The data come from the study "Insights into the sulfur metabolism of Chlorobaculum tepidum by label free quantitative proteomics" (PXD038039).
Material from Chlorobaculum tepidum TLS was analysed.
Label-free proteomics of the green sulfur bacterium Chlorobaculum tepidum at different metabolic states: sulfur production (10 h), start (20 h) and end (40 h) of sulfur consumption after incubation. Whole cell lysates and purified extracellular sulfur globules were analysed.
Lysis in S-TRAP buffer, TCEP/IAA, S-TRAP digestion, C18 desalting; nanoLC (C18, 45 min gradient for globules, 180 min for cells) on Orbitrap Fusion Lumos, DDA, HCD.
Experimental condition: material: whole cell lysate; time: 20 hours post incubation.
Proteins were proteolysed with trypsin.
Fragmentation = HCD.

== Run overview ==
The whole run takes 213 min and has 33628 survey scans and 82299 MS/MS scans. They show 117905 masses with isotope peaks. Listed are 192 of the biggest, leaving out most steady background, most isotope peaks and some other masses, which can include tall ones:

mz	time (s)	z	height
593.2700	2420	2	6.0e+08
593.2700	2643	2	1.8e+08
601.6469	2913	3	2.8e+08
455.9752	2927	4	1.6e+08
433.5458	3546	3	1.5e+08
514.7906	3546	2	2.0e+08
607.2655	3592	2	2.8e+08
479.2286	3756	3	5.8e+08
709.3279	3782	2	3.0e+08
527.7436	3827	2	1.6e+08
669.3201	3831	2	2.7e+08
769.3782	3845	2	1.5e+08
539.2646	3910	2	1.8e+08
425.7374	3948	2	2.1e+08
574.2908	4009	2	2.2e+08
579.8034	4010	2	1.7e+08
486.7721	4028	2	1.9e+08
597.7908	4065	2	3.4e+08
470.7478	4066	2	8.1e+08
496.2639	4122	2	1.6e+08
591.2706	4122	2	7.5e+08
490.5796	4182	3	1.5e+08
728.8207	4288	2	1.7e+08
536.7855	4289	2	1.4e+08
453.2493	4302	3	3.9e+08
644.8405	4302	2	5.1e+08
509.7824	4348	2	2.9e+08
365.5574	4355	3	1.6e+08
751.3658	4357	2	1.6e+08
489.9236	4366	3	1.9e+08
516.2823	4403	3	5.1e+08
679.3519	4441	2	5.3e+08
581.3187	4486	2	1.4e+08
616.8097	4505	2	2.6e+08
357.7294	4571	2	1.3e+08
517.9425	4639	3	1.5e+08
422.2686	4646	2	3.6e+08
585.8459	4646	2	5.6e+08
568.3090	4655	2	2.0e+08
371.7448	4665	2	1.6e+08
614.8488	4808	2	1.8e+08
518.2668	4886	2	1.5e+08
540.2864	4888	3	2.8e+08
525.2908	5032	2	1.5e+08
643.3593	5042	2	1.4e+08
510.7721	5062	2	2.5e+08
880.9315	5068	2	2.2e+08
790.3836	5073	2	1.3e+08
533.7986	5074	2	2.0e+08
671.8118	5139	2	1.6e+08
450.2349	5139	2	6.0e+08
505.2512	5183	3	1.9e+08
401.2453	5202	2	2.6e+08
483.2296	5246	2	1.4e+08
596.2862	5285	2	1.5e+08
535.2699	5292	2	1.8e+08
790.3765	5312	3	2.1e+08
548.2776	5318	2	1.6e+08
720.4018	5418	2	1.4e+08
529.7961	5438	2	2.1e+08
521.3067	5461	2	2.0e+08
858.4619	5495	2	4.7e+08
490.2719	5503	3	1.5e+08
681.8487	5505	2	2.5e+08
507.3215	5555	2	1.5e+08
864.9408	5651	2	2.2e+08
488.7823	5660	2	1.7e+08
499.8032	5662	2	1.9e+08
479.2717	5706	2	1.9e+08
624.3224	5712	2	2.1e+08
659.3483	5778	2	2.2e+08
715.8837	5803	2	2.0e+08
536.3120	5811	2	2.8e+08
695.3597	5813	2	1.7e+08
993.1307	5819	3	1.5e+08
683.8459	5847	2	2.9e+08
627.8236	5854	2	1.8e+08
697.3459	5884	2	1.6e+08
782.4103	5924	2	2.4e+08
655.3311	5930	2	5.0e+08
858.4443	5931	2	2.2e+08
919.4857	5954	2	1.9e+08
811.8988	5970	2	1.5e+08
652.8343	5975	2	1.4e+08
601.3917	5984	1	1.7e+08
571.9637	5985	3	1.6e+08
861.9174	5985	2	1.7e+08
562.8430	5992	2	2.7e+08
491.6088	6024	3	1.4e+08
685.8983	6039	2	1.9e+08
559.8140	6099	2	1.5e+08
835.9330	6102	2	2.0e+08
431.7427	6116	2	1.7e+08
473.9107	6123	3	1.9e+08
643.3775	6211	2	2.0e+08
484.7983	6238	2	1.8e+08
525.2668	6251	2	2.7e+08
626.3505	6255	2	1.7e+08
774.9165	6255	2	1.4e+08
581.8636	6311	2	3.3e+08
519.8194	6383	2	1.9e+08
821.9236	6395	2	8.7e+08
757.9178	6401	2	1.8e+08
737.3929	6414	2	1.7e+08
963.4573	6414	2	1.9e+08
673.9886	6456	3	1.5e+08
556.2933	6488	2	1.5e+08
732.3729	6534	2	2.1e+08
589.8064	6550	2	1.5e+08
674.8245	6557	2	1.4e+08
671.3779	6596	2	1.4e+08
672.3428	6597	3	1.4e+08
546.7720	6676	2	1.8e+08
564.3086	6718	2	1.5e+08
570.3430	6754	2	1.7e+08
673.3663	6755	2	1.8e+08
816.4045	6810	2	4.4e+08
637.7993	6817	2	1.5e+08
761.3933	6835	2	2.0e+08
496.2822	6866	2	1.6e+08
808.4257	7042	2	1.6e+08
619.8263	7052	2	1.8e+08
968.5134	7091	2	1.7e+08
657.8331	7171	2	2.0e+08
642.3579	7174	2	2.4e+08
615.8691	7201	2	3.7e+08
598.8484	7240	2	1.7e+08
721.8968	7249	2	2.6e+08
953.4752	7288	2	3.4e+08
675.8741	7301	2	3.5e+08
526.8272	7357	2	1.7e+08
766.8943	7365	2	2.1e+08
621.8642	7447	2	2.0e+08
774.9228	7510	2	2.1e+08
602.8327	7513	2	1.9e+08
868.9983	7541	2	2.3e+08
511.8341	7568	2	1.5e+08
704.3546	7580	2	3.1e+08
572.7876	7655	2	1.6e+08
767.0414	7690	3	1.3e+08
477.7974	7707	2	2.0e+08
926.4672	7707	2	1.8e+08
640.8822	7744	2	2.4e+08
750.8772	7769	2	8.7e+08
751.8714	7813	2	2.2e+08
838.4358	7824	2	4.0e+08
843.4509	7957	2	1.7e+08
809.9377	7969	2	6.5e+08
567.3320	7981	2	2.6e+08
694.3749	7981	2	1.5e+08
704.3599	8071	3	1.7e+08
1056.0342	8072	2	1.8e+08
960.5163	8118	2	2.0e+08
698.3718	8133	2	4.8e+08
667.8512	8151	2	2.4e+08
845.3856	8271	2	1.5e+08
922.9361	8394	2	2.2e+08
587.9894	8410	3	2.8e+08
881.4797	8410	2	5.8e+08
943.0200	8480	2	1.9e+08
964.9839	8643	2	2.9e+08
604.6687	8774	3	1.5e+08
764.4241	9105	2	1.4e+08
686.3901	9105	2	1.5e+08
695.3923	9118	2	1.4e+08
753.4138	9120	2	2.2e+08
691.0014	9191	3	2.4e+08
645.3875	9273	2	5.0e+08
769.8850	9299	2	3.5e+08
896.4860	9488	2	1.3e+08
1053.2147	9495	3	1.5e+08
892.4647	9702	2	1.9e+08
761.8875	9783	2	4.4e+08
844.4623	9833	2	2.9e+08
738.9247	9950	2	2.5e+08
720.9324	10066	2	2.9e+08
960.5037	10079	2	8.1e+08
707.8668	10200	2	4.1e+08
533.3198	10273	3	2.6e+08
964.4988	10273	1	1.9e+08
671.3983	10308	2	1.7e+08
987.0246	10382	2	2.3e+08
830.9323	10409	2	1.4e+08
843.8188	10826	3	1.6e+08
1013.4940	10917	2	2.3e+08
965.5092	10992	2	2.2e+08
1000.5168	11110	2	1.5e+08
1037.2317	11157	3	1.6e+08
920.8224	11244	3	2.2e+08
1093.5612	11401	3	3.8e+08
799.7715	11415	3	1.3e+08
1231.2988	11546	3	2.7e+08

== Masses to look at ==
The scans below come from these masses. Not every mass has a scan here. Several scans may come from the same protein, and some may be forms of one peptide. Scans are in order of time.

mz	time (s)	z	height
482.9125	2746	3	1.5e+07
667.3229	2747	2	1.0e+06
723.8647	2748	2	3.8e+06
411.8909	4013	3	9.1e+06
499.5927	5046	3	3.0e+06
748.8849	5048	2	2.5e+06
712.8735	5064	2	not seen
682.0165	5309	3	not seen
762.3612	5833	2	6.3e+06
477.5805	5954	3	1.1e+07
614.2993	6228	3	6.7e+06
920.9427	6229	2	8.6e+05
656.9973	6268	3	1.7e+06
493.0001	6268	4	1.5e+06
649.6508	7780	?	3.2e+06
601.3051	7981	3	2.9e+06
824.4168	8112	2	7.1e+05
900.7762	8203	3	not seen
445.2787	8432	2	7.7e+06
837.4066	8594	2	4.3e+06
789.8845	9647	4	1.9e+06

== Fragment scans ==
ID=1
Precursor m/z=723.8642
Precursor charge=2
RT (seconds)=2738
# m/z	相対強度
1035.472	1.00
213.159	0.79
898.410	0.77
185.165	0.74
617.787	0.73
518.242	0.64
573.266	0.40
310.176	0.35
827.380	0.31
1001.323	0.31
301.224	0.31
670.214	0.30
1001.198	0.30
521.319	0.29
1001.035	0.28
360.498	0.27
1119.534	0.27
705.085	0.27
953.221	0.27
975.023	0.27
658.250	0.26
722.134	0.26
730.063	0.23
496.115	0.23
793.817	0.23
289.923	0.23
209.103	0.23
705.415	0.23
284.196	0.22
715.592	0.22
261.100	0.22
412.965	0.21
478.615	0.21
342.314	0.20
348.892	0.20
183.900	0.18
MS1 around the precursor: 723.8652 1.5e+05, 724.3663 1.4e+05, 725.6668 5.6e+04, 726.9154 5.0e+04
Labelled peaks:
ion	m/z
y2	310.18
y7	827.38
y8	898.41
y9	1035.47
y9++	518.24
y11++	617.79
b2	213.16
b3	284.20
y10-H2O++	573.27
b11-H2O	1119.53
a2	185.17
internal-HA	209.10
Best hit: LVAQHAEAESTYK, almost certain, 99%
Protein: Protein translocase subunit SecA (secA, Q8KD18)

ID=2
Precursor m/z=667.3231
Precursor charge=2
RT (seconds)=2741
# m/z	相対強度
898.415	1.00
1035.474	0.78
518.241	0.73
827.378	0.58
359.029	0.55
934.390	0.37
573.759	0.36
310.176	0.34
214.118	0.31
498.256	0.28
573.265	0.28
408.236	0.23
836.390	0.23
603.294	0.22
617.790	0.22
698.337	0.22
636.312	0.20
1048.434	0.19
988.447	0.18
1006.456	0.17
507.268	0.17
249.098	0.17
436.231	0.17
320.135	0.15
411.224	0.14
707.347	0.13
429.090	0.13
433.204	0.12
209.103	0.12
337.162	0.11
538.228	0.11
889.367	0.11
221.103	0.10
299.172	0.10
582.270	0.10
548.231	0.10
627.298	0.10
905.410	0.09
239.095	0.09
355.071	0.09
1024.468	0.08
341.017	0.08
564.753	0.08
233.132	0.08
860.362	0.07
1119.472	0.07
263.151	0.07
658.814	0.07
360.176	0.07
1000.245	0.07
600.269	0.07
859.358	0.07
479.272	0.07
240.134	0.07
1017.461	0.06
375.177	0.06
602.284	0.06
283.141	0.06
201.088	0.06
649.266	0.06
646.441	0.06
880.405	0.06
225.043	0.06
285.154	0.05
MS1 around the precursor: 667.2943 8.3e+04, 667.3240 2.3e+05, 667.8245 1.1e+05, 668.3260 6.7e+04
Against scan 1, the neutral mass is about 113.08 Da lighter. The two peak together, so the shorter may have broken off the longer in the ion source. The peaks in common include that scan's y2, y7, y8, y9, y9++ and y11++.
Labelled peaks:
ion	m/z
y2	310.18
y3	411.22
y4	498.26
y5	627.30
y6	698.34
y7	827.38
y8	898.42
y9	1035.47
y9++	518.24
y10++	582.27
y11++	617.79
b3	299.17
b4	436.23
b5	507.27
b6	636.31
b7	707.35
b8	836.39
b10	1024.47
y8-H2O	880.41
y9-H2O	1017.46
y10-H2O++	573.27
y10-NH3++	573.76
b9-H2O	905.41
b10-H2O	1006.46
a4	408.24
a5	479.27
precursor-NH3++	658.81
internal-AE	201.09
internal-HA	209.10
internal-AQH	337.16
Best hit: VAQHAEAESTYK, almost certain, 99%
Protein: Protein translocase subunit SecA (secA, Q8KD18)

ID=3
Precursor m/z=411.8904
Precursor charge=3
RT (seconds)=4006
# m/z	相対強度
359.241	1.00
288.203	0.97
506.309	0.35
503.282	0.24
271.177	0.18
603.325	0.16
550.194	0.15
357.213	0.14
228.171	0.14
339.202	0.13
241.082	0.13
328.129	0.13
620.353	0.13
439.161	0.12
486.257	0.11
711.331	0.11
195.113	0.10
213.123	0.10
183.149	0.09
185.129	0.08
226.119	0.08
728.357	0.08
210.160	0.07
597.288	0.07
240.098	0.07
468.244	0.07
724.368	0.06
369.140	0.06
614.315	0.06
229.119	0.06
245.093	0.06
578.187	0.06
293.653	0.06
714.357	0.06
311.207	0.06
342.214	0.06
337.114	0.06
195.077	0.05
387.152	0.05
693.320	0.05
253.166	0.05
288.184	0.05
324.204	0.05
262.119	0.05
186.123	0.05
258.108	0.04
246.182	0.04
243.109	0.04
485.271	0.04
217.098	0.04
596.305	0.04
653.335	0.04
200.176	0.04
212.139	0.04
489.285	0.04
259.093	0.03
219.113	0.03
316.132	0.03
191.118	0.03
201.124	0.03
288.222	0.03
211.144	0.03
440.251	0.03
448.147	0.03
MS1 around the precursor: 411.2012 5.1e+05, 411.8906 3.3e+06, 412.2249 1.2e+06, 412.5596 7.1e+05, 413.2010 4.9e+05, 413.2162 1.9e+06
Labelled peaks:
ion	m/z
y2	288.20
y3	359.24
y4	506.31
y5	620.35
b2	228.17
b3	357.21
b4	486.26
b5	614.32
b6	728.36
y2-NH3	271.18
y3-NH3	342.21
y4-NH3	489.29
y5-NH3	603.33
b2-H2O	210.16
b2-NH3	211.14
b3-H2O	339.20
b4-H2O	468.24
b5-H2O	596.31
b5-NH3	597.29
b6-NH3	711.33
a2	200.18
internal-AI	185.13
internal-FA-CO	191.12
internal-VE-CO	201.12
internal-FA	219.11
internal-VE	229.12
internal-EQ-H2O	240.10
internal-EE-H2O	241.08
internal-QN	243.11
internal-EQ	258.11
internal-EE	259.09
internal-NF	262.12
internal-EEQ-H2O	369.14
internal-EEQ	387.15
Best hit: KVEEQNFAIR, almost certain, 99%
Protein: Protein translocase subunit SecA (secA, Q8KD18)

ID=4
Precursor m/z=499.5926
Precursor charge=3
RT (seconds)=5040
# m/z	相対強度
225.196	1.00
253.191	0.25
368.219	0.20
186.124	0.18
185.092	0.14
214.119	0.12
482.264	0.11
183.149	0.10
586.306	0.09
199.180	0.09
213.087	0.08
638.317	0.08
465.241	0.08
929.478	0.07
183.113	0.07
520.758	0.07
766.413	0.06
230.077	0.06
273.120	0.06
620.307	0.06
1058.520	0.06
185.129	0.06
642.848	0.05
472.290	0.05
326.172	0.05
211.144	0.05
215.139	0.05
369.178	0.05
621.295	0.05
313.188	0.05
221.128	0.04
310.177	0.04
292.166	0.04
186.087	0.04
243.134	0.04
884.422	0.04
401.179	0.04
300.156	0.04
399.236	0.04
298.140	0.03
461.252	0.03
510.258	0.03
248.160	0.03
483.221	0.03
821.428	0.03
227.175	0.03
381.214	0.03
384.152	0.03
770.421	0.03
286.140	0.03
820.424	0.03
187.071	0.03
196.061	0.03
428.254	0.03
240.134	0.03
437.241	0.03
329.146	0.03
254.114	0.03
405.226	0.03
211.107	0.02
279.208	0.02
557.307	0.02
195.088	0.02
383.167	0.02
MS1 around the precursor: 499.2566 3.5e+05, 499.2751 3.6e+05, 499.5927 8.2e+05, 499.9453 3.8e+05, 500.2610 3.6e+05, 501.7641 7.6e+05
Labelled peaks:
ion	m/z
y2	310.18
y3	381.21
y4	510.26
y5	638.32
y6	766.41
y7	929.48
y7++	465.24
y8	1058.52
y9++	586.31
y10++	642.85
y11+++	461.25
b2	213.09
b3	326.17
y2-H2O	292.17
y5-H2O	620.31
y5-NH3	621.30
y8-H2O++	520.76
a2	185.09
internal-QEA	329.15
Best hit: DPLLEYKQEAYK, almost certain, 99%
Protein: Protein translocase subunit SecA (secA, Q8KD18)

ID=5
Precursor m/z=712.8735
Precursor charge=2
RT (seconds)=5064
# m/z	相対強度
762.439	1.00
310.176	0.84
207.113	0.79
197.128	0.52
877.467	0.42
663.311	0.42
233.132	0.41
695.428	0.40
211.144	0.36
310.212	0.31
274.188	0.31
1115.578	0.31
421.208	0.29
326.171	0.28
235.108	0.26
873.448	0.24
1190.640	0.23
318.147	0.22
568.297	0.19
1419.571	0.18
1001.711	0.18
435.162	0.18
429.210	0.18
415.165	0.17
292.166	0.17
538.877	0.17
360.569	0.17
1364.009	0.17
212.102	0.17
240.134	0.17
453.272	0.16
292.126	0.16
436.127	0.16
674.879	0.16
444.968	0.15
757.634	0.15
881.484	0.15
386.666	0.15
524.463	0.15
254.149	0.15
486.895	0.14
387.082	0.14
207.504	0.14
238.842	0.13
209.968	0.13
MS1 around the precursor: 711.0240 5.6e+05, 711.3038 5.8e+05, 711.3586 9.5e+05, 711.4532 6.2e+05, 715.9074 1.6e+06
Labelled peaks:
ion	m/z
y2	310.18
y6	762.44
y7	877.47
y10	1190.64
b2	235.11
b3	292.13
b6	663.31
b8	873.45
b10	1115.58
y2-H2O	292.17
y3-H2O	421.21
a2	207.11
internal-PL	211.14
internal-DPL	326.17
internal-GQKD	429.21
internal-PLLE	453.27
Best hit: AYGQKDPLLEYK, almost certain, 99%
Protein: Protein translocase subunit SecA (secA, Q8KD18)

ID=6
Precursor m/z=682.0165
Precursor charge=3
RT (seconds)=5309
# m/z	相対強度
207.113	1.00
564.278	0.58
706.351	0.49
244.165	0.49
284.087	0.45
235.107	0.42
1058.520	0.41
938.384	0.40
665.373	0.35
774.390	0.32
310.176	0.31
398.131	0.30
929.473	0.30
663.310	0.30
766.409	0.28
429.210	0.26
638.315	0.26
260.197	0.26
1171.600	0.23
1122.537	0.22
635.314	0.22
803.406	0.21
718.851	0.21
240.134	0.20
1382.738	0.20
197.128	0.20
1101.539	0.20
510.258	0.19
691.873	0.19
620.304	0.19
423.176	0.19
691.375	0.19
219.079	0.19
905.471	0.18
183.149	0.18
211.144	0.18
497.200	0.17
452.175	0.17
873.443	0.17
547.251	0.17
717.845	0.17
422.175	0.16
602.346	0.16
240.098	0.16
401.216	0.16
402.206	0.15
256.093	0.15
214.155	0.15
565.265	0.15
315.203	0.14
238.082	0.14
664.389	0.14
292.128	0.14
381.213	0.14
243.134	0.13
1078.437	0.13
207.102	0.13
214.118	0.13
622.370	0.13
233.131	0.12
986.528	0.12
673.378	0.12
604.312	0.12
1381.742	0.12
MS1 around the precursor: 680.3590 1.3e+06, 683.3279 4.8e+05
Against scan 4, this peptide measures about 547.27 Da heavier. Shared peaks include that scan's y2, y3, y4, y5, y6, y7 and y8. Shifted by that mass: scan 4's b3 to 873.44 (b8 here).
Labelled peaks:
ion	m/z
y2	310.18
y3	381.21
y4	510.26
y5	638.32
y6	766.41
y7	929.47
y8	1058.52
y9	1171.60
y11	1381.74
y11++	691.38
y15++	905.47
b2	235.11
b3	292.13
b6	663.31
b8	873.44
b9	986.53
y5-H2O	620.30
a2	207.11
a6	635.31
internal-GQKD	429.21
y11++ iso1	691.87
y11 iso1	1382.74
Best hit: AYGQKDPLLEYKQEAYK, almost certain, 99%
Protein: Protein translocase subunit SecA (secA, Q8KD18)

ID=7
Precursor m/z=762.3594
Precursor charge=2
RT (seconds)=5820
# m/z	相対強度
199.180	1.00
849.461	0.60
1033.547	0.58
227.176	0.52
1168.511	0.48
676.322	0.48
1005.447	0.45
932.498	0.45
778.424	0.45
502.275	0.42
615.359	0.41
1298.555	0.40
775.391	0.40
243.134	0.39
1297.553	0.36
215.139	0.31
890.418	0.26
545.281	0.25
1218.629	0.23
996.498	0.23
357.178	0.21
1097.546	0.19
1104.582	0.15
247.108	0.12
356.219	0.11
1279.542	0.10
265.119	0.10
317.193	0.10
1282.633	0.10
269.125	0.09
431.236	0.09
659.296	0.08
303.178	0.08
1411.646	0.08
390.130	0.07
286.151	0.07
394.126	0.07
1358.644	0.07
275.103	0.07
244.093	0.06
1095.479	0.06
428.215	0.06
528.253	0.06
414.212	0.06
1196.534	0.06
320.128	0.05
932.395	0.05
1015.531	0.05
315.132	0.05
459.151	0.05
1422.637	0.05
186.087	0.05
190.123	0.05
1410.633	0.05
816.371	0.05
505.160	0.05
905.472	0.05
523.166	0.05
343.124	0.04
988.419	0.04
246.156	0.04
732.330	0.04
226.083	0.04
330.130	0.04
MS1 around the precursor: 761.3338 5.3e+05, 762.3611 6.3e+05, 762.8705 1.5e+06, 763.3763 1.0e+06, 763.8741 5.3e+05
Labelled peaks:
ion	m/z
y2	303.18
y3	431.24
y4	545.28
y5	676.32
y6	775.39
y7	890.42
y8	1005.45
y9	1168.51
y10	1297.55
y11	1410.63
b2	227.18
b3	356.22
y2-NH3	286.15
y3-NH3	414.21
y4-NH3	528.25
y5-NH3	659.30
y8-NH3	988.42
y10-H2O	1279.54
a2	199.18
internal-DDV	330.13
internal-YDD	394.13
internal-EYDD	523.17
y10 iso1	1298.56
y11 iso1	1411.65
Best hit: LLEYDDVMNQQR, almost certain, 99%
Protein: Protein translocase subunit SecA (secA, Q8KD18)
Further peaks fit a co-eluting peptide: LENATM[Oxidation]AYLGQAAR, charge 2, m/z 762.87; its peaks: b2 243.13, y2 246.16, y3 317.19, b3 357.18, b4 428.22, y5 502.28, y6 615.36, y7 778.42, y8 849.46, y9 996.50, y10 1097.55, y12 1282.63

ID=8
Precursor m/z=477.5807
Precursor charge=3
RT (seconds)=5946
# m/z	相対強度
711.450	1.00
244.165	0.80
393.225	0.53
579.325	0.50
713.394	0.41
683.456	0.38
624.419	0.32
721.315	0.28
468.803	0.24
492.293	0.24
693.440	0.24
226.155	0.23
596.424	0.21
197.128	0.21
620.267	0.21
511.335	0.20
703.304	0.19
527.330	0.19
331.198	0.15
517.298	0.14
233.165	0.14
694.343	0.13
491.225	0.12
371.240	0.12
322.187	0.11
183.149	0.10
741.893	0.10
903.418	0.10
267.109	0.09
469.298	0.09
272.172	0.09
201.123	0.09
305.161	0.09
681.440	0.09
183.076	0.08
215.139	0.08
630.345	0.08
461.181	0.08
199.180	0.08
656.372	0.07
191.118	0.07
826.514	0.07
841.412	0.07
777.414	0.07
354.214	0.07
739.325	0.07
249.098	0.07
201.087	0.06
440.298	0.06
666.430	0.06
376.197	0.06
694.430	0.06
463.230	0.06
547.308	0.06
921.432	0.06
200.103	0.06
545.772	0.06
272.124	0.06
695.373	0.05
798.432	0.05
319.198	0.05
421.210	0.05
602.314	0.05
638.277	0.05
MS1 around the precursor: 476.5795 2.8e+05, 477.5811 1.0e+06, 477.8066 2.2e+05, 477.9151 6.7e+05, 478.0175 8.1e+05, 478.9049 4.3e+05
Labelled peaks:
ion	m/z
y2	322.19
y3	393.23
y4	492.29
y5	579.33
b5	638.28
b6	739.33
y2-NH3	305.16
y3-NH3	376.20
b4-H2O	491.23
b5-H2O	620.27
b6-H2O	721.32
b8-H2O	921.43
a2	215.14
Best hit: EIEHETLSVAFR, almost certain, 99%
Protein: Protein translocase subunit SecA (secA, Q8KD18)

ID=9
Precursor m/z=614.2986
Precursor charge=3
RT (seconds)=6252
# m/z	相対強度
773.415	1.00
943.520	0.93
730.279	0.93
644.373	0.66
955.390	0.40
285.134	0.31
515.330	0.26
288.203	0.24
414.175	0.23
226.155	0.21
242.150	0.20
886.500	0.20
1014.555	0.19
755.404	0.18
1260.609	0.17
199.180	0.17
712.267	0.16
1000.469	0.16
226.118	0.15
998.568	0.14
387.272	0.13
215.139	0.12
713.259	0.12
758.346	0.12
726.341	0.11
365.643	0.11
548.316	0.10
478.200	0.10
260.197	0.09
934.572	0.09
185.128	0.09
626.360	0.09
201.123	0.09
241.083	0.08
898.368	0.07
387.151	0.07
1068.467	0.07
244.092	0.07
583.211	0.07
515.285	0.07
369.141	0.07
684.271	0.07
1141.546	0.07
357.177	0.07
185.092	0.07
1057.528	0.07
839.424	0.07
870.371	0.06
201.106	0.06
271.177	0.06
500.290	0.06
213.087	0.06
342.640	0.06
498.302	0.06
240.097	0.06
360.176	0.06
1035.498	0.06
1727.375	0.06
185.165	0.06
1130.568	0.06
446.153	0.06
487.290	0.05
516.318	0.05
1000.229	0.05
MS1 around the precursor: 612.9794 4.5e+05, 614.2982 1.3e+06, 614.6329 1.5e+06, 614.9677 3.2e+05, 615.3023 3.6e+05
Labelled peaks:
ion	m/z
y2	288.20
y3	387.27
y4	515.33
y5	644.37
y6	773.42
y7	886.50
y8	943.52
y9	1014.56
b2	285.13
b3	414.18
b6	730.28
b6++	365.64
b8	898.37
b9	955.39
b9++	478.20
b10	1068.47
y2-NH3	271.18
y4-NH3	498.30
y5-H2O	626.36
y6-H2O	755.40
b6-H2O	712.27
b6-NH3	713.26
a8	870.37
internal-DP-CO	185.09
internal-DP	213.09
internal-PAG	226.12
internal-AGL	242.15
internal-EQV	357.18
internal-EEQ-H2O	369.14
internal-EEQ	387.15
internal-ESND	446.15
Best hit: FHESNDPAGLEEQVLR, almost certain, 99%
Protein: Protein translocase subunit SecA (secA, Q8KD18)

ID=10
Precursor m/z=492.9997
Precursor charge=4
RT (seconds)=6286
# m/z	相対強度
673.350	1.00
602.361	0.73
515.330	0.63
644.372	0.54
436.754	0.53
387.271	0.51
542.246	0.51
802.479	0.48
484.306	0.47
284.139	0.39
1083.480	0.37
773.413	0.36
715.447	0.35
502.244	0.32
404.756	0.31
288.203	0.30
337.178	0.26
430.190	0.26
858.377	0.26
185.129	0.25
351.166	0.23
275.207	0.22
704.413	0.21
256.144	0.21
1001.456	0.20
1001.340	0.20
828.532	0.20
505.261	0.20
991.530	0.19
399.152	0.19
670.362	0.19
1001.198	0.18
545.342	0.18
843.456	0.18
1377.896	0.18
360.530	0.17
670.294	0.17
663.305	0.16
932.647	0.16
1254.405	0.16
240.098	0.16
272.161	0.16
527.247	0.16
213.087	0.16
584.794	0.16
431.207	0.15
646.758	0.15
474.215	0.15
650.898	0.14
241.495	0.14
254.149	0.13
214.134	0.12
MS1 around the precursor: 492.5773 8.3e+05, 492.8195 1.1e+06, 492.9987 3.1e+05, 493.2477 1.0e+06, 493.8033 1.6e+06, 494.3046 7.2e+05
Against scan 9, this peptide measures about 128.10 Da heavier. The peaks in common include scan 9's y2, y3, y4, y5 and y6. Moved by the same mass, divided by the ion's charge: scan 9's b6 to 858.38 (b7 here), b9 to 1083.48 (b10 here), b9++ to 542.25 (b10++ here).
Labelled peaks:
ion	m/z
y2	288.20
y3	387.27
y4	515.33
y5	644.37
y6	773.41
b7	858.38
b10	1083.48
b10++	542.25
b12++	663.31
Best hit: KFHESNDPAGLEEQVLR, highly likely, 90%
Protein: Protein translocase subunit SecA (secA, Q8KD18)
Further peaks fit a co-eluting peptide: LASLGVTLGR, charge 2, m/z 493.80; its peaks: b2 185.13, b3 272.16, y5 545.34, y6 602.36, y7 715.45, y8 802.48

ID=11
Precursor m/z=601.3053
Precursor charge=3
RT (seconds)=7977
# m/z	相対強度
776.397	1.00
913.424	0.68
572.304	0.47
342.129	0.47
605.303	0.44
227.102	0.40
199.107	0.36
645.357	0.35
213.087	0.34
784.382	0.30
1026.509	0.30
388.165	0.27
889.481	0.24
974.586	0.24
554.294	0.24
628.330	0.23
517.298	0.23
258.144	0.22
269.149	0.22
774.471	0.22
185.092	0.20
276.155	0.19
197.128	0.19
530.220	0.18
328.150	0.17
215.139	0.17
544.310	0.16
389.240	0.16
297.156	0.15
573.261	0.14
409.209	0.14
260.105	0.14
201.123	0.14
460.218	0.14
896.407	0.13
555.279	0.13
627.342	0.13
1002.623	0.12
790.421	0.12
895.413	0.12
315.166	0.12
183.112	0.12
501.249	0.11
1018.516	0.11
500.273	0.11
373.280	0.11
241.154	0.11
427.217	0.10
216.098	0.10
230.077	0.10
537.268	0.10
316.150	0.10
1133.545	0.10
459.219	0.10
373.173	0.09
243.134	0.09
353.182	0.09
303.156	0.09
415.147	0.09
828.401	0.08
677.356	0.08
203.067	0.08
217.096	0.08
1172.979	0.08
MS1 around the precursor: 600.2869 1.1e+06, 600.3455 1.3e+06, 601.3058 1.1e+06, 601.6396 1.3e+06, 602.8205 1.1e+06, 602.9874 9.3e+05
Labelled peaks:
ion	m/z
y2	276.16
y3	389.24
y4	517.30
y5	645.36
y6	776.40
y7	889.48
y8	1018.52
y9	1133.55
b2	258.14
b4	459.22
b5	572.30
b7	784.38
b8	913.42
b9	1026.51
b14++	828.40
y4-NH3	500.27
y5-H2O	627.34
y5-NH3	628.33
y8-NH3++	501.25
b5-H2O	554.29
b5-NH3	555.28
b8-H2O	895.41
b8-NH3	896.41
a5	544.31
internal-SL-H2O	183.11
internal-PD-CO	185.09
internal-SL	201.12
internal-PD	213.09
internal-EI-CO	215.14
internal-EI	243.13
internal-MQ	260.11
internal-NSL-H2O	297.16
internal-NSL	315.17
internal-PDE	342.13
internal-MQQ	388.17
Best hit: KENSLPDEIMQQIEK, almost certain, 99%
Protein: Protein translocase subunit SecA (secA, Q8KD18)

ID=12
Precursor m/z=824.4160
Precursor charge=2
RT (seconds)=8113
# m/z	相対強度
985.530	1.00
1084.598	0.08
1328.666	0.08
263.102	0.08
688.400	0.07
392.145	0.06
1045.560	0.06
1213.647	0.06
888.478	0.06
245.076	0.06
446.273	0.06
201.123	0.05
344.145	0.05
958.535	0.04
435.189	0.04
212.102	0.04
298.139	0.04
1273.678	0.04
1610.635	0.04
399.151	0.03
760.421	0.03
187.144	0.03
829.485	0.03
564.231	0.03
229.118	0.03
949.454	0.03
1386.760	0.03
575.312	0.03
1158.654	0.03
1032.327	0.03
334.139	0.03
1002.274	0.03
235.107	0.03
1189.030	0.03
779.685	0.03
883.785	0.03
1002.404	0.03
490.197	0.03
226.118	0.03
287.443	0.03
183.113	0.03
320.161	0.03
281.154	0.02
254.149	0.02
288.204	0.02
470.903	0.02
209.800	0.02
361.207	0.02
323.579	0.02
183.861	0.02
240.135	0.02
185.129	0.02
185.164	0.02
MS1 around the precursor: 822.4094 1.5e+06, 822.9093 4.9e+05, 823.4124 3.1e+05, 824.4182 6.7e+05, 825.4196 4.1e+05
Labelled peaks:
ion	m/z
y4	446.27
y5	575.31
y6	688.40
y8	888.48
y9	985.53
y10	1084.60
y11	1213.65
y12	1328.67
b3	320.16
b4	435.19
b5	564.23
internal-TV-H2O	183.11
internal-TV	201.12
internal-EV	229.12
internal-FD-CO	235.11
internal-DE	245.08
internal-FD	263.10
internal-PAE	298.14
internal-AFD	334.14
internal-DEV	344.15
internal-FDE	392.15
Best hit: TAFDEVPAELETVAR, almost certain, 99%
Protein: ABC transporter, permease protein (CT0669, Q8KEL9)

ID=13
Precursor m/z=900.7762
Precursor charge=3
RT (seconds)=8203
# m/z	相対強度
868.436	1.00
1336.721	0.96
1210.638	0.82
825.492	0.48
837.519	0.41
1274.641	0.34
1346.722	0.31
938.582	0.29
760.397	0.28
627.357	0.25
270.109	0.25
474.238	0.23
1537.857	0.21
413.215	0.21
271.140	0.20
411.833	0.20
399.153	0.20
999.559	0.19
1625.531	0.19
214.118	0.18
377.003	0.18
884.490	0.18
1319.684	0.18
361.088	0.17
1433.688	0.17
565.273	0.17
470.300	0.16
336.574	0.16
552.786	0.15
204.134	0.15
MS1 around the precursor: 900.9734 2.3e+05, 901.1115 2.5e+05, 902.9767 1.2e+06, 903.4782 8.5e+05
Labelled peaks:
ion	m/z
y5	627.36
y7	825.49
y8	938.58
y12	1336.72
y12-NH3	1319.68
internal-PGD	270.11
internal-PGDE	399.15
Best hit: IAADGGM[Oxidation]NATLWM[Oxidation]PGDEIVVQQPVR, about even, 60%
Protein: Protein translocase subunit SecA (secA, Q8KD18), if the peptide is right

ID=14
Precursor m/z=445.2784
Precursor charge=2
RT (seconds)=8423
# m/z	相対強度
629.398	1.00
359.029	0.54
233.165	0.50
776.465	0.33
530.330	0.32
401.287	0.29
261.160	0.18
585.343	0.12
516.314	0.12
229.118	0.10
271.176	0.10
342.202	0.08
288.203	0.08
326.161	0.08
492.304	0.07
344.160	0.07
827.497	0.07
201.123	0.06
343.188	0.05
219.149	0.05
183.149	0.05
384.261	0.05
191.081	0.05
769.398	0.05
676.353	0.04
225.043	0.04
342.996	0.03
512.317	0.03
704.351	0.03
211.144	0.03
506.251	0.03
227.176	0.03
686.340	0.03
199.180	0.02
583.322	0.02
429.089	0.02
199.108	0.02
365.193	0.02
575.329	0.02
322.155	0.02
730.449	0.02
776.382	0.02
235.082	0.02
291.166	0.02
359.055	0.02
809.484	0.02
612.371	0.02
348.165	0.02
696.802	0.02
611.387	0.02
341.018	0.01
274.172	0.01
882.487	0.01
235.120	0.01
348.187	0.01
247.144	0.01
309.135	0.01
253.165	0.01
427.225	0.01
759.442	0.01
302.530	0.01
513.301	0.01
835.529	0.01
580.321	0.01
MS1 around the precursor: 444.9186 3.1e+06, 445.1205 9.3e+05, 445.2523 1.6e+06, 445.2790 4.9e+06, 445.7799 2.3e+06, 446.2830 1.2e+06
Labelled peaks:
ion	m/z
y2	288.20
y3	401.29
y4	530.33
y5	629.40
y6	776.47
b2	261.16
y2-NH3	271.18
y3-NH3	384.26
y4-H2O	512.32
y4-NH3	513.30
y5-H2O	611.39
y5-NH3	612.37
y6-NH3	759.44
a2	233.17
internal-LL-CO	199.18
internal-VE-CO	201.12
internal-FV-CO	219.15
internal-LL	227.18
internal-VE	229.12
internal-FV	247.14
internal-VEL	342.20
Best hit: LFVELLR, almost certain, 99%
Protein: Protein translocase subunit SecA (secA, Q8KD18)
Further peaks fit a co-eluting peptide: YWRPTIDLLR, charge 3, m/z 444.92; its peaks: b3 506.25, y4 516.31, b5 704.35, y6 730.45, y7 827.50

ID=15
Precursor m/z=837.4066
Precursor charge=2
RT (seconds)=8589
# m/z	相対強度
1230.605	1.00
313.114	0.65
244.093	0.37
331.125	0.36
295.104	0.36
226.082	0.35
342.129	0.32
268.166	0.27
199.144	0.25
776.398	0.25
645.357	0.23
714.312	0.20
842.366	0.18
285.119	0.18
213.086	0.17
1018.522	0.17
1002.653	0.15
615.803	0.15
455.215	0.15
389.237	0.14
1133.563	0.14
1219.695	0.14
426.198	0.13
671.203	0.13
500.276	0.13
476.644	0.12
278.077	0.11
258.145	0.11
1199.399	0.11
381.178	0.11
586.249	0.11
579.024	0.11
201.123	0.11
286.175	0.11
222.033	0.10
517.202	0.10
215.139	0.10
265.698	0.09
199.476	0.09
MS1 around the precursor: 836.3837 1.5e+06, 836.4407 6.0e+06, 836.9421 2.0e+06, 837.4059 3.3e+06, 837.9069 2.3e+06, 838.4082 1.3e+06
Relative to scan 11, the neutral mass is about 128.10 Da lighter. Recurring here: that scan's y3, y5, y6 and y8. Shifted by that mass: that scan's b4 to 331.13 (b3 here).
Labelled peaks:
ion	m/z
y3	389.24
y5	645.36
y6	776.40
y8	1018.52
y10	1230.61
y10++	615.80
b2	244.09
b3	331.13
y2-H2O	258.15
y4-NH3	500.28
b2-H2O	226.08
b3-H2O	313.11
b4-H2O	426.20
internal-SL	201.12
internal-PD	213.09
internal-PDE	342.13
internal-LPDE	455.22
internal-PDEIMQ	714.31
Best hit: ENSLPDEIMQQIEK, almost certain, 99%
Protein: Protein translocase subunit SecA (secA, Q8KD18)

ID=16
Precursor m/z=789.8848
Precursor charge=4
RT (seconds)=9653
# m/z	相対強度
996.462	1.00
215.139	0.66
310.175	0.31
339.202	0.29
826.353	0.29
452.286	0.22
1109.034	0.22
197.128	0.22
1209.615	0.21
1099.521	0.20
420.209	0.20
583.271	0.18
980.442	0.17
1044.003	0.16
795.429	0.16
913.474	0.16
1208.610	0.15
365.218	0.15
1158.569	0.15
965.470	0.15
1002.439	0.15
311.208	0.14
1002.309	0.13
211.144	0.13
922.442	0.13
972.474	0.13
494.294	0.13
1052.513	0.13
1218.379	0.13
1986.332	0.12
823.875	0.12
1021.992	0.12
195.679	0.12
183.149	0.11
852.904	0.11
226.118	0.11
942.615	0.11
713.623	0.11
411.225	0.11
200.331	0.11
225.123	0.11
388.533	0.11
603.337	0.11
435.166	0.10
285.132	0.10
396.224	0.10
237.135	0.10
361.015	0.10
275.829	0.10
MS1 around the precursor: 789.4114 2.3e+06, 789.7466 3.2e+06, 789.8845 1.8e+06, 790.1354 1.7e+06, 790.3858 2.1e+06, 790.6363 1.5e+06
Labelled peaks:
ion	m/z
y2	310.18
y4	494.29
y7	795.43
y9	1052.51
y18++	1044.00
y19-H2O++	1099.52
b2-H2O	225.12
b4-H2O	411.23
a2	215.14
Best hit: ELSVEFHVEASAFEREPFEQTAEALYK, about even, 60%
Protein: Protein translocase subunit SecA (secA, Q8KD18), if the peptide is right
Further peaks fit a co-eluting peptide: GAPLIGASAGYTVVLGINEYTGDK, charge 3, m/z 789.41; its peaks: b3 226.12, b4 339.20, y4 420.21, b5 452.29, y5 583.27, y7 826.35, y9 996.46, y11 1208.61

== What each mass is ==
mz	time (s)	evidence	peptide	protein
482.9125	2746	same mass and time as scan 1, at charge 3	LVAQHAEAESTYK	secA
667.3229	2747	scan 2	VAQHAEAESTYK	secA
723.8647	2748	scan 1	LVAQHAEAESTYK	secA
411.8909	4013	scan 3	KVEEQNFAIR	secA
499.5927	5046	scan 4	DPLLEYKQEAYK	secA
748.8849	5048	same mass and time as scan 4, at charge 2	DPLLEYKQEAYK	secA
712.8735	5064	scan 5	AYGQKDPLLEYK	secA
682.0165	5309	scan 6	AYGQKDPLLEYKQEAYK	secA
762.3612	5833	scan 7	LLEYDDVMNQQR	secA
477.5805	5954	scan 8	EIEHETLSVAFR	secA
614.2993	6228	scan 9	FHESNDPAGLEEQVLR	secA
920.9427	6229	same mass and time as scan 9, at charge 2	FHESNDPAGLEEQVLR	secA
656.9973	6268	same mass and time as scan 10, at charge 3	KFHESNDPAGLEEQVLR	secA
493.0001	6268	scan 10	KFHESNDPAGLEEQVLR	secA
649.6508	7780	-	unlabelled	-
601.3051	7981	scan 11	KENSLPDEIMQQIEK	secA
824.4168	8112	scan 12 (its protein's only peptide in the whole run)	TAFDEVPAELETVAR	ABC transporter, permease protein (Q8KEL9) (rests on one peptide)
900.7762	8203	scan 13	IAADGGM[Oxidation]NATLWM[Oxidation]PGDEIVVQQPVR (uncertain)	secA, if the peptide is right
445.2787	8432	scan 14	LFVELLR	secA
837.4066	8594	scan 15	ENSLPDEIMQQIEK	secA
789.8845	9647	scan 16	ELSVEFHVEASAFEREPFEQTAEALYK (uncertain)	secA, if the peptide is right

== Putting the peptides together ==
- Scans 1, 2, 3, 4, 5, 6, 7, 8, 9, 10, 11, 14 and 15: 13 peptides of Protein translocase subunit SecA (secA, Q8KD18). These scans cover residues 754-763, 766-777, 811-827, 863-877, 906-941 and 967-979 of its 1031 residues. Scans 13 and 16 may belong here too.